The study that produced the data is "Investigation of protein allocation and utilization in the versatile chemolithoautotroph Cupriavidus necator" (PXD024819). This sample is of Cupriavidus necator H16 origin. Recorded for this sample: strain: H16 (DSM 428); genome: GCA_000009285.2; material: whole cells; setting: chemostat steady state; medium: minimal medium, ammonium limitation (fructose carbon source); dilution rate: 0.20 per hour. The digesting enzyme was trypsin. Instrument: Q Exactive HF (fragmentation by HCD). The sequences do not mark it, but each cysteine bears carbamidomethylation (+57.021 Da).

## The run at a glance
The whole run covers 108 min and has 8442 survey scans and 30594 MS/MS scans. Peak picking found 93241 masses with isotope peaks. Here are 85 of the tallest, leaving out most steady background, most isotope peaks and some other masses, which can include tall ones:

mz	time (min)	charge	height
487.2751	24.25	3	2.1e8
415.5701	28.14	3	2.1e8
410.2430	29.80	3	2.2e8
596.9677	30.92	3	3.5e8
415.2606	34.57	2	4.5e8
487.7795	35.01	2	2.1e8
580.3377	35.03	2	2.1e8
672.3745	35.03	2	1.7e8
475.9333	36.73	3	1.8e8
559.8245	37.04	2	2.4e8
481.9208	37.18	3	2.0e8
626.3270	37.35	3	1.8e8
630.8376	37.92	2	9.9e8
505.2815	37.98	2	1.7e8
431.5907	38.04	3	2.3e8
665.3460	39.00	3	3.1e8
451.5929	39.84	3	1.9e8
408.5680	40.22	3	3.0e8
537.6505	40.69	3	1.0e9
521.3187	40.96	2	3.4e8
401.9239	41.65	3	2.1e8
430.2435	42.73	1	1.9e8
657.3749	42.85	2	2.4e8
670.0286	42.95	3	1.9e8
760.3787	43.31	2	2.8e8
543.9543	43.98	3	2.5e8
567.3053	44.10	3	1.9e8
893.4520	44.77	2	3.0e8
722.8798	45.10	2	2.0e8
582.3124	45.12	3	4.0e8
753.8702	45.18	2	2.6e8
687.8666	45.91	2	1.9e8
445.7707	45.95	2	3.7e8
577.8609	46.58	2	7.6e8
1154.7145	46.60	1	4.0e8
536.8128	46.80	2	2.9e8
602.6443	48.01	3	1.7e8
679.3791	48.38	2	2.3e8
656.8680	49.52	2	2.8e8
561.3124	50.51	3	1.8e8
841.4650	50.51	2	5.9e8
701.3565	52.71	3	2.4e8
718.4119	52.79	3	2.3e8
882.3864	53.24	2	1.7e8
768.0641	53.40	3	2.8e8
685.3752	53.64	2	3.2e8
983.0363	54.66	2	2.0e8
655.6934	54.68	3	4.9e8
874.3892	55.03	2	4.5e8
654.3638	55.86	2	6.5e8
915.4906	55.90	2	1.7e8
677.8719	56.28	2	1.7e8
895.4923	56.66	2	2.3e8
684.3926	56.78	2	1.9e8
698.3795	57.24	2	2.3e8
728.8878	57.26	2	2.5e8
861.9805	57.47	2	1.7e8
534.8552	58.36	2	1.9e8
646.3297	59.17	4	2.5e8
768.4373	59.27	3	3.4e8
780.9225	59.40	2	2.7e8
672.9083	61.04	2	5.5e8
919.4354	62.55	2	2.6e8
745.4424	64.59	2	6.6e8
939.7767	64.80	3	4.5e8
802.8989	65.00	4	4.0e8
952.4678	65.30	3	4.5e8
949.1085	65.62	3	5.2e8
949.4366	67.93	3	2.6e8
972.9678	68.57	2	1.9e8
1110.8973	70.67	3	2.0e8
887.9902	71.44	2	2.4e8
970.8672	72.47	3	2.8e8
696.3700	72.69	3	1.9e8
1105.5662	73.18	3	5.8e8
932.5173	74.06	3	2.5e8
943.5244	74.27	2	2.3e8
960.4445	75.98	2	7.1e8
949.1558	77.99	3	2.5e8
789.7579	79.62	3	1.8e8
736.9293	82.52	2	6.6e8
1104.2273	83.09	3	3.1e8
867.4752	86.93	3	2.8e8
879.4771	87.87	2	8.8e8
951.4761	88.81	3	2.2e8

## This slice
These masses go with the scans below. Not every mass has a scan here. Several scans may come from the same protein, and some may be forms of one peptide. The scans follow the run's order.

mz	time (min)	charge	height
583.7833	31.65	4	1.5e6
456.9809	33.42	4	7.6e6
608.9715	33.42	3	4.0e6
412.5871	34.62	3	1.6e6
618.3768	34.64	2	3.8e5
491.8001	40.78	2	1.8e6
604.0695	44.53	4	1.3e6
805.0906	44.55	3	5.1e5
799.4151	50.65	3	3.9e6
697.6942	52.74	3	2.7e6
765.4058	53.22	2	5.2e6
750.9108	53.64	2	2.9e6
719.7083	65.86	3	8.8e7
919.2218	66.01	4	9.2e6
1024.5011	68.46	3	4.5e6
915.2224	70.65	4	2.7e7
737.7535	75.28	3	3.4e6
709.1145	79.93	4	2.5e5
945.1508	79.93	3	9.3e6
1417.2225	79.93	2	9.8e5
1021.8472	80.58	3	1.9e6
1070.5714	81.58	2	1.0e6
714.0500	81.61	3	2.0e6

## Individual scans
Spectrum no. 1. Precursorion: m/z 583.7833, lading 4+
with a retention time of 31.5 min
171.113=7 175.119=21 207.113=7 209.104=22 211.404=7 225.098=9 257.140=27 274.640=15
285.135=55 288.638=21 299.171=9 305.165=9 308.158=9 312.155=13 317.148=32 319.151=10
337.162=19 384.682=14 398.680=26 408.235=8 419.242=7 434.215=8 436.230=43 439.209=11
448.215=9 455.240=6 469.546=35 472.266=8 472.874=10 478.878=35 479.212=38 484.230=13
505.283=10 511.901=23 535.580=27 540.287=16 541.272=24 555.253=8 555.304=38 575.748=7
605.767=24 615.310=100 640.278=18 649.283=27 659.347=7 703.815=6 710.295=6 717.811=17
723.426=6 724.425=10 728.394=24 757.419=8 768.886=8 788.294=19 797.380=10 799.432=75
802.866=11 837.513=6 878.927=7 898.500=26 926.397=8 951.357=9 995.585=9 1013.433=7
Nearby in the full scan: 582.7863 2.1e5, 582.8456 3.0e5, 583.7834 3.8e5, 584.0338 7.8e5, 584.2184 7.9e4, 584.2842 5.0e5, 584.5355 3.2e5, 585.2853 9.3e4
Annotated peaks:
int VA: 171.113
y1: 175.119
int SH: 225.098
a2: 257.140
b2: 285.135
b5 2+: 288.638
y5 2+: 308.158
int PVD: 312.155
b6 2+: 317.148
b7 2+: 398.680
b4: 439.209
b8 2+: 448.215
b13 3+: 478.878
b13 3+ M+1: 479.212
b14 3+: 511.901
b15 3+: 535.580
b11 2+: 605.767
y5: 615.310
b12-H2O 2+: 640.278
b12 2+: 649.283
b13 2+: 717.811
y6: 728.394
y14 2+: 768.886
y7: 799.432
b15 2+: 802.866
y16 2+: 878.927
y8: 898.500
Sequences that fit:
  HFPGHGYVEADSHVAIPVDER (99%)
Source protein: Beta-hexosaminidase (nagZ, Q0K8N8)

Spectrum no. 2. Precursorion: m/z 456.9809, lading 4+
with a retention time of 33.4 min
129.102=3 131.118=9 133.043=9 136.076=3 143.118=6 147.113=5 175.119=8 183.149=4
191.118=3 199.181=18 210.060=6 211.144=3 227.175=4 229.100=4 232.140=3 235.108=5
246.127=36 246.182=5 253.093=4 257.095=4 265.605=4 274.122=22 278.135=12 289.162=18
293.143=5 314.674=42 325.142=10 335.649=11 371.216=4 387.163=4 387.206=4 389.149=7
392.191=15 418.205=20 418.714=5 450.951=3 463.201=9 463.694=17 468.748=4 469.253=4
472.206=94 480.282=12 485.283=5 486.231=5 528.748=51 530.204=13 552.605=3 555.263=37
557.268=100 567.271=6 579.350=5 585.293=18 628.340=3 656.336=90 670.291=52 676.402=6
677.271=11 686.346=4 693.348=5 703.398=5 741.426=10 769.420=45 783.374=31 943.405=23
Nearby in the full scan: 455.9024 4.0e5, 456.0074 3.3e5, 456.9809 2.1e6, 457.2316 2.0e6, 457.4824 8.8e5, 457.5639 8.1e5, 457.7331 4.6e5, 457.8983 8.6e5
Annotated peaks:
imm. C(cam): 133.043
a2: 143.118
y1: 175.119
int LI-CO: 199.181
int LI: 227.175
y2: 232.140
int IC-CO: 246.127
int DH: 253.093
int IC: 274.122
y5 2+: 278.135
y3: 289.162
y6 2+: 335.649
int RDD: 387.163
int LIC: 387.206
int CID: 389.149
y7 2+: 392.191
y4: 418.205
y8-H2O 2+: 463.201
y8-NH3 2+: 463.694
y8 2+: 472.206
int VRDD: 486.231
y9 2+: 528.748
y5: 555.263
b5: 557.268
y10 2+: 585.293
a6: 628.340
b6: 656.336
y6: 670.291
a7: 741.426
b7: 769.420
y7: 783.374
y8: 943.405
Sequences that fit:
  AVRDDVLICIDHEGGR (99%)
Source protein: Beta-hexosaminidase (nagZ, Q0K8N8)

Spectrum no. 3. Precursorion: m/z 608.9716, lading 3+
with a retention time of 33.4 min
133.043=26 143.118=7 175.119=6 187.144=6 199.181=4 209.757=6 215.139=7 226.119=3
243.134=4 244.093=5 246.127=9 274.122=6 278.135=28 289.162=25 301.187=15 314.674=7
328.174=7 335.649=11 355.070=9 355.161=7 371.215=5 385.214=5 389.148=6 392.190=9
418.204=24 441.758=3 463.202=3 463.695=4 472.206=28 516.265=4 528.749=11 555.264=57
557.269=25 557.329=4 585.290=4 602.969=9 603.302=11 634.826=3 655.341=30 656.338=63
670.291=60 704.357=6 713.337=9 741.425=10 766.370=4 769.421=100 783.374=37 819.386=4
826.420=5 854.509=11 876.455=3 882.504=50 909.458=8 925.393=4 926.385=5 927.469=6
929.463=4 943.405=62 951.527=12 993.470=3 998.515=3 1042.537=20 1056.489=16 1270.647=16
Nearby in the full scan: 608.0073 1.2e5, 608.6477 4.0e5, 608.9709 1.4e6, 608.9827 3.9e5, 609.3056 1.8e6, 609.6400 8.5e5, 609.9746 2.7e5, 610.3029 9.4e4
The same neutral mass as scan 2, in a different charge state and at about the same time. Recurring here: that scan's y6, y6 2+, y7, y7 2+, y8, y8 2+, y9 2+ and y10 2+.
Annotated peaks:
imm. C(cam): 133.043
a2: 143.118
y1: 175.119
int EGG: 244.093
int IC-CO: 246.127
int IC: 274.122
y5 2+: 278.135
y3: 289.162
y6 2+: 335.649
b7 2+: 385.214
int CID: 389.148
y7 2+: 392.190
y4: 418.204
b8 2+: 441.758
y8-H2O 2+: 463.202
y8-NH3 2+: 463.695
y8 2+: 472.206
y9 2+: 528.749
y5: 555.264
b5: 557.269
y10 2+: 585.290
precursor-H2O 3+: 602.969
precursor-NH3 3+: 603.302
y11 2+: 634.826
b6: 656.338
y6: 670.291
b12 2+: 704.357
a7: 741.425
b7: 769.421
y7: 783.374
y14-NH3 2+: 819.386
a8: 854.509
b8: 882.504
y8-H2O: 925.393
y8-NH3: 926.385
y8: 943.405
b9: 1042.537
y9: 1056.489
b11: 1270.647
Sequences that fit:
  AVRDDVLICIDHEGGR (99%)
Source protein: Beta-hexosaminidase (nagZ, Q0K8N8)
Likely interfering peptide: GQYGHAVITLEPQEPGK (3+, m/z 608.65): y3 301.187, y6 655.341, b7 713.337, b8 826.420, b9 927.469, y9 998.515

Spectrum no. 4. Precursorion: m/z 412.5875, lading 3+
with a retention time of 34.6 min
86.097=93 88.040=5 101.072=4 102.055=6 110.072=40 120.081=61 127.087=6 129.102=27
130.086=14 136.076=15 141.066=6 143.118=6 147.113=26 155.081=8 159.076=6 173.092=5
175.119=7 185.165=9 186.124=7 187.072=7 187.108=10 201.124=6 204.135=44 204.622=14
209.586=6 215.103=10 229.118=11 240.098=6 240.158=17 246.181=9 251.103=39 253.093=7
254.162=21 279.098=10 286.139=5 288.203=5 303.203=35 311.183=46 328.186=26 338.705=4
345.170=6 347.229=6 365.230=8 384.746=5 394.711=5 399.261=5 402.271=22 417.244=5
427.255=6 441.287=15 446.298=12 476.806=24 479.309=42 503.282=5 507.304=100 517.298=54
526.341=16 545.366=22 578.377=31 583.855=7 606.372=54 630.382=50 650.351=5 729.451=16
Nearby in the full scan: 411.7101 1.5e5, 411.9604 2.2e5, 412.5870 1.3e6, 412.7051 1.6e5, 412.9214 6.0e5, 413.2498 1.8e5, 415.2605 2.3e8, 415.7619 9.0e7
Annotated peaks:
imm. L/I: 86.097
imm. D: 88.040
int PG-CO: 127.087
y1-H2O: 129.102
y1-NH3: 130.086
y1: 147.113
int PG: 155.081
y2-H2O: 186.124
y2-NH3: 187.108
int LD-CO: 201.124
y2: 204.135
b4 2+: 204.622
int DV: 215.103
int LD: 229.118
b2: 254.162
y3: 303.203
b3: 311.183
int VLD: 328.186
y7 2+: 365.230
y4: 402.271
int VVLD: 427.255
a5: 479.309
b5: 507.304
y5: 517.298
a6: 578.377
b6: 606.372
y6: 630.382
y7: 729.451
Sequences that fit:
  RPGPVVLDVVGK (99%)
Source protein: Beta-hexosaminidase (nagZ, Q0K8N8)

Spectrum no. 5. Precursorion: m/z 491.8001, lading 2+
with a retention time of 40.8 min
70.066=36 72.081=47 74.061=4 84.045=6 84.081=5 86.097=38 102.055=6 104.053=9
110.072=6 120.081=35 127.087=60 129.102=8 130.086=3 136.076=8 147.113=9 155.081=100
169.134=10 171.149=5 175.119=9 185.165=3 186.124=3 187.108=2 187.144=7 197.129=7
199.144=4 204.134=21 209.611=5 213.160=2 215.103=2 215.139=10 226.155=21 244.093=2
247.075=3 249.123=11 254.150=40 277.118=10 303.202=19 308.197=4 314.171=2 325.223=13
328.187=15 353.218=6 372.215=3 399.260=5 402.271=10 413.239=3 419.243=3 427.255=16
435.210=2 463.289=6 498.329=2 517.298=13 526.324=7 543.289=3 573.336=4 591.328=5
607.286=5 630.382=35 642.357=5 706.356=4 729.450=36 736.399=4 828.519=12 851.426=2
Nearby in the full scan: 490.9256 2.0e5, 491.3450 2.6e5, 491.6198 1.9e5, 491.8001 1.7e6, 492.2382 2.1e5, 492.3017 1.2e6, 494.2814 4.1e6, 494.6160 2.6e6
Relative to scan 4, this peptide measures about 253.16 Da lighter. Shared peaks include that scan's y1, y2, y3, y4, y5, y6 and y7. Shifted by that mass: scan 4's b5 to 254.150 (b3 here), b6 to 353.218 (b4 here).
Annotated peaks:
imm. P: 70.066
imm. V: 72.081
imm. K-NH3: 84.081
imm. L/I: 86.097
a2: 127.087
y1-H2O: 129.102
y1-NH3: 130.086
y1: 147.113
b2: 155.081
int PV-CO: 169.134
int VV-CO: 171.149
int VL-CO: 185.165
y2-H2O: 186.124
y2-NH3: 187.108
int PV: 197.129
int VV: 199.144
y2: 204.134
int VL: 213.160
int DV: 215.103
a3: 226.155
b3: 254.150
y3: 303.202
int DVV: 314.171
a4: 325.223
int VLD: 328.187
b4: 353.218
y4: 402.271
int VVLD: 427.255
y9 2+: 463.289
y5: 517.298
y6: 630.382
y7: 729.450
y8: 828.519
Sequences that fit:
  GPVVLDVVGK (99%)
Source protein: Beta-hexosaminidase (nagZ, Q0K8N8)

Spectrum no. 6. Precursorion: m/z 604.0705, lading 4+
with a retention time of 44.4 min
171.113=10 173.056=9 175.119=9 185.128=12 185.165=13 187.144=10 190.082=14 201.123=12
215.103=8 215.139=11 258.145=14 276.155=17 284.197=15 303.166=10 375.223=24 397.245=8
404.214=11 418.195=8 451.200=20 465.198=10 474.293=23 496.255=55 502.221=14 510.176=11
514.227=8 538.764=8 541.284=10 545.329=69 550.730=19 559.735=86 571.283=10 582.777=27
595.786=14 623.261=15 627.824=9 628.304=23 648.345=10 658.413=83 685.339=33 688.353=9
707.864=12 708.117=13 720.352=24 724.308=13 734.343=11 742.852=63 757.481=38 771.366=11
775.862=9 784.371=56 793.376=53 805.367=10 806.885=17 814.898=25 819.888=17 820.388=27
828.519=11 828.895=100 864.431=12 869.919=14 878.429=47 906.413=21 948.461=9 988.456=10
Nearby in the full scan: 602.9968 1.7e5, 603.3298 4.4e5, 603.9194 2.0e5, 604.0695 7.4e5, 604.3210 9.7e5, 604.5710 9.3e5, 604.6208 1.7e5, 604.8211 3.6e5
Annotated peaks:
int AV: 171.113
int LA: 185.128
int VD: 215.103
y2-H2O: 258.145
y2: 276.155
int AVL: 284.197
y3: 375.223
y4: 474.293
b4-NH3: 496.255
y5: 545.329
b9 2+: 571.283
b10 2+: 627.824
b5: 628.304
y6: 658.413
b11 2+: 685.339
b12-NH3 2+: 734.343
b12 2+: 742.852
y7: 757.481
b13-H2O 2+: 784.371
b13 2+: 793.376
b14-H2O 2+: 819.888
b14-NH3 2+: 820.388
y8: 828.519
b14 2+: 828.895
b15-NH3 2+: 869.919
b15 2+: 878.429
Sequences that fit:
  QREVDERVELDDTAVLAVVEK (99%)
Source protein: GatB/YqeY domain-containing protein (H16_A2727, Q0K865)

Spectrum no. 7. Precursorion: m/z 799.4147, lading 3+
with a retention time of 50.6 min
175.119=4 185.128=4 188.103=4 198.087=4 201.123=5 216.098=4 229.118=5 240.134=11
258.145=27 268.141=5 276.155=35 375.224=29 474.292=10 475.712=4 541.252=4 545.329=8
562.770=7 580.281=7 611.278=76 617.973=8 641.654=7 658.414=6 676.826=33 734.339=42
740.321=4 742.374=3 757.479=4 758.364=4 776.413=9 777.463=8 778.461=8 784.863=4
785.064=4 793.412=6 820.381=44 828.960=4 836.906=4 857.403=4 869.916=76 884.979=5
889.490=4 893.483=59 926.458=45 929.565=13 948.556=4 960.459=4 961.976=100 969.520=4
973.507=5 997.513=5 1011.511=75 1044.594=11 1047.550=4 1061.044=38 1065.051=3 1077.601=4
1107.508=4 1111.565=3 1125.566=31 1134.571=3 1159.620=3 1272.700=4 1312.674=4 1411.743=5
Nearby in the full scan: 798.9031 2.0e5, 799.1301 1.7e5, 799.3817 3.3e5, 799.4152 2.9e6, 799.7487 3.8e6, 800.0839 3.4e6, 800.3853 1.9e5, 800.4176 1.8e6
Against scan 6, this peptide measures about 17.03 Da lighter. Recurring here: that scan's y2, y3, y4, y5, y6 and y7. Moved by the same mass, divided by the ion's charge: scan 6's b5 to 611.278, b9 2+ to 562.770, b11 2+ to 676.826, b12 2+ to 734.339, b13 2+ to 784.863.
Annotated peaks:
int LA: 185.128
int EV-CO: 201.123
int EV: 229.118
y2-H2O: 258.145
b2: 268.141
y2: 276.155
y3: 375.224
y4: 474.292
y5: 545.329
b9 2+: 562.770
b5: 611.278
y6: 658.414
b11 2+: 676.826
b12 2+: 734.339
b6: 740.321
y7: 757.479
b13 2+: 784.863
precursor-H2O 3+: 793.412
b14 2+: 820.381
y15 2+: 828.960
b15 2+: 869.916
y16 2+: 893.483
b16 2+: 926.458
y9: 929.565
b17 2+: 961.976
b18 2+: 1011.511
y10: 1044.594
b19 2+: 1061.044
y19 2+: 1065.051
b9-NH3: 1107.508
b20 2+: 1125.566
y11: 1159.620
y12: 1272.700
Sequences that fit:
  [-17.0265]-QREVDERVELDDTAVLAVVEK (99%)
Source protein: GatB/YqeY domain-containing protein (H16_A2727, Q0K865)

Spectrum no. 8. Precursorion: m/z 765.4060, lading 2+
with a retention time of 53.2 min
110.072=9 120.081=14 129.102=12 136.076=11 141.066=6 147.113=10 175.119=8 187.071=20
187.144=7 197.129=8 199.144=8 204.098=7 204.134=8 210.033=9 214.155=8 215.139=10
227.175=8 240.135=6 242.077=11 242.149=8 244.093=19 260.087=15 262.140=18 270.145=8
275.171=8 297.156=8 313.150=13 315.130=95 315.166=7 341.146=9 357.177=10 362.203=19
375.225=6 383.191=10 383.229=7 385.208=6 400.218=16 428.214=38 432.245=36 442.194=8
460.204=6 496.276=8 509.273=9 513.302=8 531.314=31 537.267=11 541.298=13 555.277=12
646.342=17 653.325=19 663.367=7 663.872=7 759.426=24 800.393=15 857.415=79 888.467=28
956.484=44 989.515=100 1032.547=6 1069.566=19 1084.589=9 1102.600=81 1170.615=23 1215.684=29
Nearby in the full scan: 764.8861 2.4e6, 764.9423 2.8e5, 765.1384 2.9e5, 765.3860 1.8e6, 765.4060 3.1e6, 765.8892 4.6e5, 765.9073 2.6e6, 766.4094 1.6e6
Annotated peaks:
y1-H2O: 129.102
y1: 147.113
b2: 187.071
int LT-CO: 187.144
int LT-H2O: 197.129
int QL-CO: 214.155
int LT: 215.139
int LL: 227.175
int QL: 242.149
int DQ: 244.093
y2: 262.140
b3: 315.130
int DQL: 357.177
y3: 375.225
int LDVG: 385.208
a4: 400.218
b4: 428.214
y4: 432.245
y5-H2O: 513.302
y5: 531.314
b5: 541.298
y6: 646.342
y12-H2O 2+: 663.367
y12-H2O 2+ M+1: 663.872
y7: 759.426
y8: 888.467
y9: 989.515
y10-H2O: 1084.589
y10: 1102.600
y11: 1215.684
Sequences that fit:
  ADQLLTELDVGIDK (99%)
Source protein: Beta-hexosaminidase (nagZ, Q0K8N8)
Likely interfering peptide: GDSVTLVGFGSFSAGK (2+, m/z 764.88): y2 204.134, b3 260.087, y3 275.171, y4 362.203, b5 460.204, y5 509.273, y7 653.325, y8 800.393, y9 857.415, y10 956.484, y11 1069.566, y12 1170.615

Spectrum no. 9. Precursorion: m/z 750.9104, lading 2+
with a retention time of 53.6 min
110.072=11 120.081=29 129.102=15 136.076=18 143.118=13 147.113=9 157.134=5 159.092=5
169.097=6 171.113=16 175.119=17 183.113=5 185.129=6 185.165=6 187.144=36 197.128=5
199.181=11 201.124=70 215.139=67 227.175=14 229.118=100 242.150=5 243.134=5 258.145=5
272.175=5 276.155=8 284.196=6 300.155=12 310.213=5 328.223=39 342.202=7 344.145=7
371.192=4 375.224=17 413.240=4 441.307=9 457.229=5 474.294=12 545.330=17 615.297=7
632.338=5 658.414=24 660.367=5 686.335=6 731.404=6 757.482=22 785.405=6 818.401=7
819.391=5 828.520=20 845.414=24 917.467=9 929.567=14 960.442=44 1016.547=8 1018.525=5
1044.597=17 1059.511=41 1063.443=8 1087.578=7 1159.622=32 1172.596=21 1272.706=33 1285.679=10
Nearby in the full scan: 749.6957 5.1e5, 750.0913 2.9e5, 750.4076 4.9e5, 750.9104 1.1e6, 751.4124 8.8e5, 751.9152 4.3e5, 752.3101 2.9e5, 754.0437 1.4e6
Compared with scan 6, this peptide measures about 912.45 Da lighter. The peaks in common include that scan's y2, y3, y4, y5, y6, y7 and y8.
Annotated peaks:
y1-H2O: 129.102
int AV-CO: 143.118
y1: 147.113
int LA-CO: 157.134
int AV: 171.113
int LA: 185.129
a2: 201.124
int EL-CO: 215.139
b2: 229.118
int EL: 243.134
y2-H2O: 258.145
y2: 276.155
int AVL: 284.196
b3: 342.202
int LDD: 344.145
y3: 375.224
b4: 457.229
y4: 474.294
y5: 545.330
y6: 658.414
y7: 757.482
y8: 828.520
y9: 929.567
y10: 1044.597
y11: 1159.622
y12: 1272.706
Sequences that fit:
  VELDDTAVLAVVEK (99%)
Source protein: GatB/YqeY domain-containing protein (H16_A2727, Q0K865)

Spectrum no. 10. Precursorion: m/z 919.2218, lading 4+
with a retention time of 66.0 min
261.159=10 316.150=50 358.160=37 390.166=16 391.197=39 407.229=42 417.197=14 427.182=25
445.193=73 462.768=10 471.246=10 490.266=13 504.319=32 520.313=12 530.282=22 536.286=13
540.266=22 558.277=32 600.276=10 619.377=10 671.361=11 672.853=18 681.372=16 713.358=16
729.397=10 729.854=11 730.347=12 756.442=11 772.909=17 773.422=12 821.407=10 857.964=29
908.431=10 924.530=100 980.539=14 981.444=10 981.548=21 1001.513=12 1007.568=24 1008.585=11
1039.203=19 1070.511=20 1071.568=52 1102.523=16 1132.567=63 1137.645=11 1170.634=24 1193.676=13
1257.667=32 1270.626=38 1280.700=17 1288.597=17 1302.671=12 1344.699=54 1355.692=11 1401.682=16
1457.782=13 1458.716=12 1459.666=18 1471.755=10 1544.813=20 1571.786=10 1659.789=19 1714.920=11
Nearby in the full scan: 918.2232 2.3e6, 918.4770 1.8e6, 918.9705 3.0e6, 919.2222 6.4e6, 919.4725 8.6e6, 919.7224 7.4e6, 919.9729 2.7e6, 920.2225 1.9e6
Annotated peaks:
b3: 316.150
int LDE: 358.160
int PYE: 390.166
y3: 407.229
a4: 417.197
b4-H2O: 427.182
b4: 445.193
y8 2+: 462.768
int LDEI: 471.246
y4: 520.313
a5: 530.282
y9 2+: 536.286
b5-H2O: 540.266
b5: 558.277
y5: 619.377
b6: 671.361
y12 2+: 672.853
int PAHVIY: 681.372
y13 2+: 729.397
y6: 756.442
y14 2+: 772.909
y16 2+: 857.964
y8: 924.530
y26 3+: 1001.513
y9-CH4SO: 1007.568
y27 3+: 1039.203
y9: 1071.568
y10: 1170.634
y11-CH4SO: 1193.676
y11: 1257.667
b11: 1270.626
y12-CH4SO: 1280.700
y12: 1344.699
y13: 1457.782
y14: 1544.813
b14: 1659.789
y16: 1714.920
Sequences that fit:
  SLDEILEQDARPYEWLGLSLSSVM[+15.9949]PAHVIYPK as its M+1 isotope (99%)
Source protein: Beta-hexosaminidase (nagZ, Q0K8N8)

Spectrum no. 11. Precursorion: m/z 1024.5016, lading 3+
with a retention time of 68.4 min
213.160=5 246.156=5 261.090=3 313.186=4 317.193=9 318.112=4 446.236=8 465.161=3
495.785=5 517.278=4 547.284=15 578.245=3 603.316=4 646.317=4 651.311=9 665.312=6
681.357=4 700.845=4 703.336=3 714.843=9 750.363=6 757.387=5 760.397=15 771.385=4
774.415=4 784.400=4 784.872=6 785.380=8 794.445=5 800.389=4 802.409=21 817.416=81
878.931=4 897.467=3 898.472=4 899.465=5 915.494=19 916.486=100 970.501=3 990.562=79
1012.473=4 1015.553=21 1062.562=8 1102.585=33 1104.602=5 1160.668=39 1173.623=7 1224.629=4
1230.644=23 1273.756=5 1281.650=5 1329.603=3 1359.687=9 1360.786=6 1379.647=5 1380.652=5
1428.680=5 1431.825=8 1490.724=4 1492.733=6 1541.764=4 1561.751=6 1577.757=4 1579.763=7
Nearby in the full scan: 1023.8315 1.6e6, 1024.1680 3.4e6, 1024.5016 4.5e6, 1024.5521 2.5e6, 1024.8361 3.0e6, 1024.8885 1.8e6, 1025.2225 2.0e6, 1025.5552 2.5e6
Annotated peaks:
int VI: 213.160
y2: 246.156
int ME: 261.090
b3: 313.186
y3: 317.193
int MEG: 318.112
y4: 446.236
int FSDD: 465.161
b5: 517.278
y5: 547.284
b6: 646.317
b7: 703.336
y7: 760.397
a8: 774.415
b8-H2O: 784.400
b8-NH3: 785.380
y8-NH3: 800.389
b8: 802.409
y8: 817.416
b9-NH3: 898.472
y9-NH3: 899.465
b9: 915.494
y9: 916.486
y10: 1015.553
b10: 1062.562
y11: 1102.585
y12: 1173.623
y13: 1230.644
y14: 1359.687
b13: 1379.647
b13 M+1: 1380.652
y15: 1490.724
b14: 1492.733
b15-H2O: 1561.751
y16: 1577.757
b15: 1579.763
Sequences that fit:
  AQLGFEGVIFSDDLSMEGASVVGNVTEAAR as its M+2 isotope (99%)
Source protein: Beta-hexosaminidase (nagZ, Q0K8N8)

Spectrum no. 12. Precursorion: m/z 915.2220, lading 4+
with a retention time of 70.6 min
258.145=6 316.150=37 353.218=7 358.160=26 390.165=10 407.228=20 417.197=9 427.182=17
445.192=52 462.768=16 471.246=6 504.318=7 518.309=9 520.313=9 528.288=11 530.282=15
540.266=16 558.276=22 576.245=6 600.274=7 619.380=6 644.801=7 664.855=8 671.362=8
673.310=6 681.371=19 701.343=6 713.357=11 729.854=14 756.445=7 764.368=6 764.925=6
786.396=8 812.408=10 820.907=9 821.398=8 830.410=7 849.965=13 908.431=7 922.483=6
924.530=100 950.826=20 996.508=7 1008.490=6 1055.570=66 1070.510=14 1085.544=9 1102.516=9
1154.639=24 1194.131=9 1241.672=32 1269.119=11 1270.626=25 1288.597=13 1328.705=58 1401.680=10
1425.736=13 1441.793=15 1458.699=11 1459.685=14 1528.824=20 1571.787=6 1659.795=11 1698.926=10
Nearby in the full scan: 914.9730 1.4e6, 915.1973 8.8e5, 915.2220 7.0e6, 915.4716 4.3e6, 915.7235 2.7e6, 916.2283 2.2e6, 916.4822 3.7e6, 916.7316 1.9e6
Annotated peaks:
int GLS: 258.145
b3: 316.150
int LDE: 358.160
int PYE: 390.165
y3: 407.228
a4: 417.197
b4-H2O: 427.182
b4: 445.192
y8 2+: 462.768
int LDEI: 471.246
int PAHVI: 518.309
y4: 520.313
y9 2+: 528.288
a5: 530.282
b5-H2O: 540.266
b5: 558.276
int PYEW: 576.245
y5: 619.380
y12 2+: 664.855
b6: 671.362
int PAHVIY: 681.371
y6: 756.445
b14-H2O 2+: 821.398
y16 2+: 849.965
y8: 924.530
b17 2+: 1008.490
y9: 1055.570
y10: 1154.639
y21 2+: 1194.131
y11: 1241.672
b11: 1270.626
y12: 1328.705
y13: 1441.793
y14: 1528.824
b14: 1659.795
y16: 1698.926
Sequences that fit:
  SLDEILEQDARPYEWLGLSLSSVMPAHVIYPK as its M+1 isotope (99%)
Source protein: Beta-hexosaminidase (nagZ, Q0K8N8)

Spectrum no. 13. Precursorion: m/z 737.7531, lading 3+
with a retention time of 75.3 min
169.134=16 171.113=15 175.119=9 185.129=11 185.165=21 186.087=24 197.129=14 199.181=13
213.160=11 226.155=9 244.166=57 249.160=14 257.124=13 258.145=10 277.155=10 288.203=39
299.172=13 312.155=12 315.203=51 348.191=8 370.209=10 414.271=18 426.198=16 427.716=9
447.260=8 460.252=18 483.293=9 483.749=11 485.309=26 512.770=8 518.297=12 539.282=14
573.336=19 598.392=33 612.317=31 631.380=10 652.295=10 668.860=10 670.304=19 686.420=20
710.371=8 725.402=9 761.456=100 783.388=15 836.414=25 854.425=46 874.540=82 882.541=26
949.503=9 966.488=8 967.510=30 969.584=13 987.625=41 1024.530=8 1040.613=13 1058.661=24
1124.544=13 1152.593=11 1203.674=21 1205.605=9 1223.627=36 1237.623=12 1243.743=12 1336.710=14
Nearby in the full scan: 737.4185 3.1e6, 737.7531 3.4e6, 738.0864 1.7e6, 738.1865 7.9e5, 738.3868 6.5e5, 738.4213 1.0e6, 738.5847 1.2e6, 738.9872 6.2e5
Annotated peaks:
b2: 171.113
int LA: 185.129
int GQ: 186.087
y2-H2O: 226.155
y2: 244.166
int IY-CO: 249.160
int GQA: 257.124
b3: 258.145
int IY: 277.155
int LGQ: 299.172
y3: 315.203
int YLA: 348.191
int ALGQ: 370.209
y4: 414.271
int YLAV: 447.260
y5: 485.309
y6: 598.392
b7-H2O: 652.295
b7: 670.304
y7: 761.456
b8: 783.388
b9-H2O: 836.414
b9: 854.425
y8: 874.540
b10-H2O: 949.503
b10: 967.510
y9: 987.625
b11: 1024.530
y10: 1058.661
b12: 1152.593
b13: 1223.627
y12: 1243.743
b14: 1336.710
Sequences that fit:
  LGSPEGELALGQALIYLAVAPK as its M+1 isotope (99%)
Source protein: Replication-associated recombination protein A (H16_A0763, Q0KDL0)

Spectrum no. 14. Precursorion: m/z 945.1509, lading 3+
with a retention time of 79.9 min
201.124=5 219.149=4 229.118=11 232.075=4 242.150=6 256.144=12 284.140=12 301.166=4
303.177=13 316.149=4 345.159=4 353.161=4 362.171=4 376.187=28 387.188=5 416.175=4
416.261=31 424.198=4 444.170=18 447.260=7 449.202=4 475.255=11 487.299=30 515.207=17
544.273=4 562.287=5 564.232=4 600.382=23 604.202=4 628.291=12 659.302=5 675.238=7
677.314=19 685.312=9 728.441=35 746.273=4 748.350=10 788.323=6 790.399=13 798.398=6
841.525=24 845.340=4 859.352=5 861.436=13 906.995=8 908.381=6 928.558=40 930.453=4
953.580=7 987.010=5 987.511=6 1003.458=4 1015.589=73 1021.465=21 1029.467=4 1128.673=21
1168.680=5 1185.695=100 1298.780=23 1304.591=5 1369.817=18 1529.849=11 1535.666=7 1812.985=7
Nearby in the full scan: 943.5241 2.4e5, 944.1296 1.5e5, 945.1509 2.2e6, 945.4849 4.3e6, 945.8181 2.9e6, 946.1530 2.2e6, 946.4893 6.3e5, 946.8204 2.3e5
Annotated peaks:
a2: 201.124
b2: 229.118
int AC: 232.075
int LQ: 242.150
int PW-CO: 256.144
int PW: 284.140
y2: 303.177
int SDI: 316.149
int IAC: 345.159
int DFV: 362.171
b3: 376.187
int SDIA: 387.188
y3: 416.261
int CPW: 444.170
a4: 447.260
int DFVS: 449.202
b4: 475.255
y4: 487.299
int ACPW: 515.207
b5-H2O: 544.273
b5: 562.287
y5: 600.382
int CPWC: 604.202
int PWCAI: 628.291
b6-H2O: 659.302
b6: 677.314
int PWCAIG: 685.312
y6: 728.441
b7: 790.399
y7: 841.525
b8: 861.436
y16 2+: 906.995
y8: 928.558
y17 2+: 987.010
y17 2+ M+1: 987.511
b9-H2O: 1003.458
y9: 1015.589
b9: 1021.465
y10: 1128.673
y11: 1185.695
y12: 1298.780
b11: 1304.591
y13: 1369.817
y14: 1529.849
b13: 1535.666
y16: 1812.985
Sequences that fit:
  IDFVSDIACPWCAIGLSSLQLALQR (99%)
Source protein: DsbA family oxidoreductase (frnE, Q0JYS0)

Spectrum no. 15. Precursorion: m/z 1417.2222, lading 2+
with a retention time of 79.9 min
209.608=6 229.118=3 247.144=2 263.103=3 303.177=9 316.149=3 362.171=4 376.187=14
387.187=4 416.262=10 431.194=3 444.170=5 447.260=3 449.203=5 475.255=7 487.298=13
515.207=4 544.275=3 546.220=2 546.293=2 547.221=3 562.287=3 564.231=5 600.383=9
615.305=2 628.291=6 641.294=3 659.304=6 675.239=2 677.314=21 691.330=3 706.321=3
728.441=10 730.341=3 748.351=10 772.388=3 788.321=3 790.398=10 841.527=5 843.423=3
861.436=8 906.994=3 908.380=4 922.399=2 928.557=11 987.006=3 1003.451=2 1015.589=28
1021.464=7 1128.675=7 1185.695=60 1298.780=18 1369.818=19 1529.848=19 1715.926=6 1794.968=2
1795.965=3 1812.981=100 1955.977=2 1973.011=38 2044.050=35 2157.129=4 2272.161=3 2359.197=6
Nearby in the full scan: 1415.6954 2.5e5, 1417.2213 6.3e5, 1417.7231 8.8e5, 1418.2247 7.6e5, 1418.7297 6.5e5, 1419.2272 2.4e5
The same neutral mass as scan 14, at another charge and at about the same time. The peaks in common include that scan's y10, y11, y12, y13, y14, y16, y16 2+ and y17 2+.
Annotated peaks:
b2: 229.118
int FV: 247.144
int DF: 263.103
y2: 303.177
int SDI: 316.149
int DFV: 362.171
b3: 376.187
int SDIA: 387.187
y3: 416.262
int CPW: 444.170
a4: 447.260
int DFVS: 449.203
b4: 475.255
y4: 487.298
int ACPW: 515.207
b5-H2O: 544.275
b5: 562.287
y5: 600.383
int PWCAI: 628.291
b6-H2O: 659.304
b6: 677.314
y6: 728.441
b7-H2O: 772.388
b7: 790.398
y7: 841.527
b8-H2O: 843.423
b8: 861.436
y16 2+: 906.994
y8: 928.557
y17 2+: 987.006
b9-H2O: 1003.451
y9: 1015.589
b9: 1021.464
y10: 1128.675
y11: 1185.695
y12: 1298.780
y13: 1369.818
y14: 1529.848
y15: 1715.926
y16-H2O: 1794.968
y16-NH3: 1795.965
y16: 1812.981
y17-NH3: 1955.977
y17: 1973.011
y18: 2044.050
y19: 2157.129
y20: 2272.161
y21: 2359.197
Sequences that fit:
  IDFVSDIACPWCAIGLSSLQLALQR (99%)
Source protein: DsbA family oxidoreductase (frnE, Q0JYS0)

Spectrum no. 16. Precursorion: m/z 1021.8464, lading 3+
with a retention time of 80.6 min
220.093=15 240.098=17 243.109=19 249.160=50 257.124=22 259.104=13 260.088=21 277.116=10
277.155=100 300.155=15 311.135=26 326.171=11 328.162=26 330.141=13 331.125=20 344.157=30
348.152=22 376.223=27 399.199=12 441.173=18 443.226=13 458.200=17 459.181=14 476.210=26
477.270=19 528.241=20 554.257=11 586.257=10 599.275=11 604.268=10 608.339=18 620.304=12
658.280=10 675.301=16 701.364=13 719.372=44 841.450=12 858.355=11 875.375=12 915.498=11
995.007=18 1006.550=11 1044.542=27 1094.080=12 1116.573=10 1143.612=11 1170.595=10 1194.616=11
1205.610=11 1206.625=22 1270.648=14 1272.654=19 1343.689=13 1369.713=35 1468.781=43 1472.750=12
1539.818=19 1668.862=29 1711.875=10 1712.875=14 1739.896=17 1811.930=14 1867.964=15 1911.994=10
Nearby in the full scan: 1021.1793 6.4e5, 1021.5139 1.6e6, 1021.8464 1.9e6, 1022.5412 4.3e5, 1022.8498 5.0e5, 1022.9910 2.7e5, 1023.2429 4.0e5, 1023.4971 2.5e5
Annotated peaks:
y2: 220.093
int GGQ: 243.109
a2: 249.160
int QQ: 257.124
y3-H2O: 259.104
y3-NH3: 260.088
y3: 277.116
b2: 277.155
int VEA: 300.155
int PVE: 326.171
int AQQ: 328.162
y4-H2O: 330.141
y4-NH3: 331.125
int TGGQ: 344.157
y4: 348.152
b3: 376.223
int AQQA: 399.199
y5-H2O: 458.200
y5-NH3: 459.181
y5: 476.210
b4: 477.270
y6-H2O: 586.257
y6: 604.268
y7-NH3: 658.280
y7: 675.301
b7-H2O: 701.364
b7: 719.372
y9-NH3: 858.355
b9: 915.498
b18 2+: 995.007
b10: 1044.542
b20 2+: 1094.080
Sequences that fit:
  YLVTGGQPVEAFEQAIREVVAEAQQAGNS as its M+2 isotope (99%)
Source protein: DsbA family oxidoreductase (frnE, Q0JYS0)

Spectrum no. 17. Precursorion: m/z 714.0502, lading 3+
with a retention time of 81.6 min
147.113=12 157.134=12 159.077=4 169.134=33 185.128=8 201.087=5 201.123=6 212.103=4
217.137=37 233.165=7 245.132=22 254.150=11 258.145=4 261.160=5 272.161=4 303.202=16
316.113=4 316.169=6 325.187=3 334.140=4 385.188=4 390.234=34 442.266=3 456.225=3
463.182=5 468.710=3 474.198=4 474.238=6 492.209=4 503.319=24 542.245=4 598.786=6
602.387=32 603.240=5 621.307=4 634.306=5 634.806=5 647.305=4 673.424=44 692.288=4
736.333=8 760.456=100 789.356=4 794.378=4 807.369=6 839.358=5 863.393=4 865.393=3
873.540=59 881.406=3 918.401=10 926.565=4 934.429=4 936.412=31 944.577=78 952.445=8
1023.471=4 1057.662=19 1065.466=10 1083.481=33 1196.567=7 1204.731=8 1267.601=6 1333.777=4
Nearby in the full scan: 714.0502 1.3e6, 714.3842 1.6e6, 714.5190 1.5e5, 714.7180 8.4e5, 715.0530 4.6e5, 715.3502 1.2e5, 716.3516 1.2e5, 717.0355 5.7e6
Annotated peaks:
y1: 147.113
int IA-CO: 157.134
int AS: 159.077
int IA: 185.128
int AE: 201.087
int LS: 201.123
a2: 217.137
int FI-CO: 233.165
b2: 245.132
int ALS-H2O: 254.150
int SAV: 258.145
int FI: 261.160
int ALS: 272.161
y3: 303.202
int DAE: 316.113
b3: 316.169
int AFD: 334.140
b4-H2O: 385.188
y4: 390.234
b5-H2O: 456.225
int FDAE: 463.182
b5: 474.238
y5: 503.319
y6: 602.387
b6: 621.307
y7: 673.424
b7: 736.333
y8: 760.456
b8-H2O: 789.356
b8: 807.369
y9: 873.540
b9-H2O: 918.401
y10-H2O: 926.565
b9: 936.412
y10: 944.577
y11: 1057.662
b10-H2O: 1065.466
b10: 1083.481
b11: 1196.567
y12: 1204.731
b12: 1267.601
y13: 1333.777
Sequences that fit:
  LMASAFDAEFIALSAVLSGVK (99%)
Source protein: Replication-associated recombination protein A (H16_A0763, Q0KDL0)

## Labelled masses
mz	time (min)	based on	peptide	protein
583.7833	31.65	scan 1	HFPGHGYVEADSHVAIPVDER	nagZ
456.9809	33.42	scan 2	AVRDDVLICIDHEGGR	nagZ
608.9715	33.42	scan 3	AVRDDVLICIDHEGGR	nagZ
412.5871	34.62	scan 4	RPGPVVLDVVGK	nagZ
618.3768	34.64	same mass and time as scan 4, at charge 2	RPGPVVLDVVGK	nagZ
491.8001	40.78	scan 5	GPVVLDVVGK	nagZ
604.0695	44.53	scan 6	QREVDERVELDDTAVLAVVEK	GatB/YqeY domain-containing protein (Q0K865)
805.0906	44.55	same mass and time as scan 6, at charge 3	QREVDERVELDDTAVLAVVEK	GatB/YqeY domain-containing protein (Q0K865)
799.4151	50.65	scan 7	[-17.0265]-QREVDERVELDDTAVLAVVEK	GatB/YqeY domain-containing protein (Q0K865)
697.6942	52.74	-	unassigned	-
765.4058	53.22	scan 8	ADQLLTELDVGIDK	nagZ
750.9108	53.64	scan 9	VELDDTAVLAVVEK	GatB/YqeY domain-containing protein (Q0K865)
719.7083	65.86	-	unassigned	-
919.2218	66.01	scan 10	SLDEILEQDARPYEWLGLSLSSVM[+15.9949]PAHVIYPK as its M+1 isotope	nagZ
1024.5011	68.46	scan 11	AQLGFEGVIFSDDLSMEGASVVGNVTEAAR as its M+2 isotope	nagZ
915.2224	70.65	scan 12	SLDEILEQDARPYEWLGLSLSSVMPAHVIYPK as its M+1 isotope	nagZ
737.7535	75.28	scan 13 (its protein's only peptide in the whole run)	LGSPEGELALGQALIYLAVAPK as its M+1 isotope	Replication-associated recombination protein A (Q0KDL0) (rests on one peptide)
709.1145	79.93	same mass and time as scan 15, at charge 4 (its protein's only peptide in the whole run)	IDFVSDIACPWCAIGLSSLQLALQR	frnE (rests on one peptide)
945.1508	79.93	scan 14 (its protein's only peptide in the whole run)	IDFVSDIACPWCAIGLSSLQLALQR	frnE (rests on one peptide)
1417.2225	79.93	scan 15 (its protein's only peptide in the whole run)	IDFVSDIACPWCAIGLSSLQLALQR	frnE (rests on one peptide)
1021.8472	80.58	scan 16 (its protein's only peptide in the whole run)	YLVTGGQPVEAFEQAIREVVAEAQQAGNS as its M+2 isotope	frnE (rests on one peptide)
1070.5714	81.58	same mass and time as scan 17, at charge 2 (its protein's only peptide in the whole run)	LMASAFDAEFIALSAVLSGVK	Replication-associated recombination protein A (Q0KDL0) (rests on one peptide)
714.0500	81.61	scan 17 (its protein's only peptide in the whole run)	LMASAFDAEFIALSAVLSGVK	Replication-associated recombination protein A (Q0KDL0) (rests on one peptide)

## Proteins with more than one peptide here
- Scans 1, 2, 3, 4, 5, 8, 10, 11 and 12: 7 peptides of Beta-hexosaminidase (nagZ, Q0K8N8). These scans cover residues 9-20, 60-75, 176-228, 247-276 and 295-308 of its 349 residues.
- Scans 6, 7 and 9: 2 peptides of GatB/YqeY domain-containing protein (H16_A2727, Q0K865). These scans cover residues 35-55 of its 149 residues.
- Scans 13 and 17: 2 peptides of Replication-associated recombination protein A (H16_A0763, Q0KDL0). These scans cover residues 70-90 and 321-342 of its 455 residues.
- Scans 14, 15 and 16: 2 peptides of DsbA family oxidoreductase (frnE, Q0JYS0). These scans cover residues 7-31 and 191-219 of its 219 residues.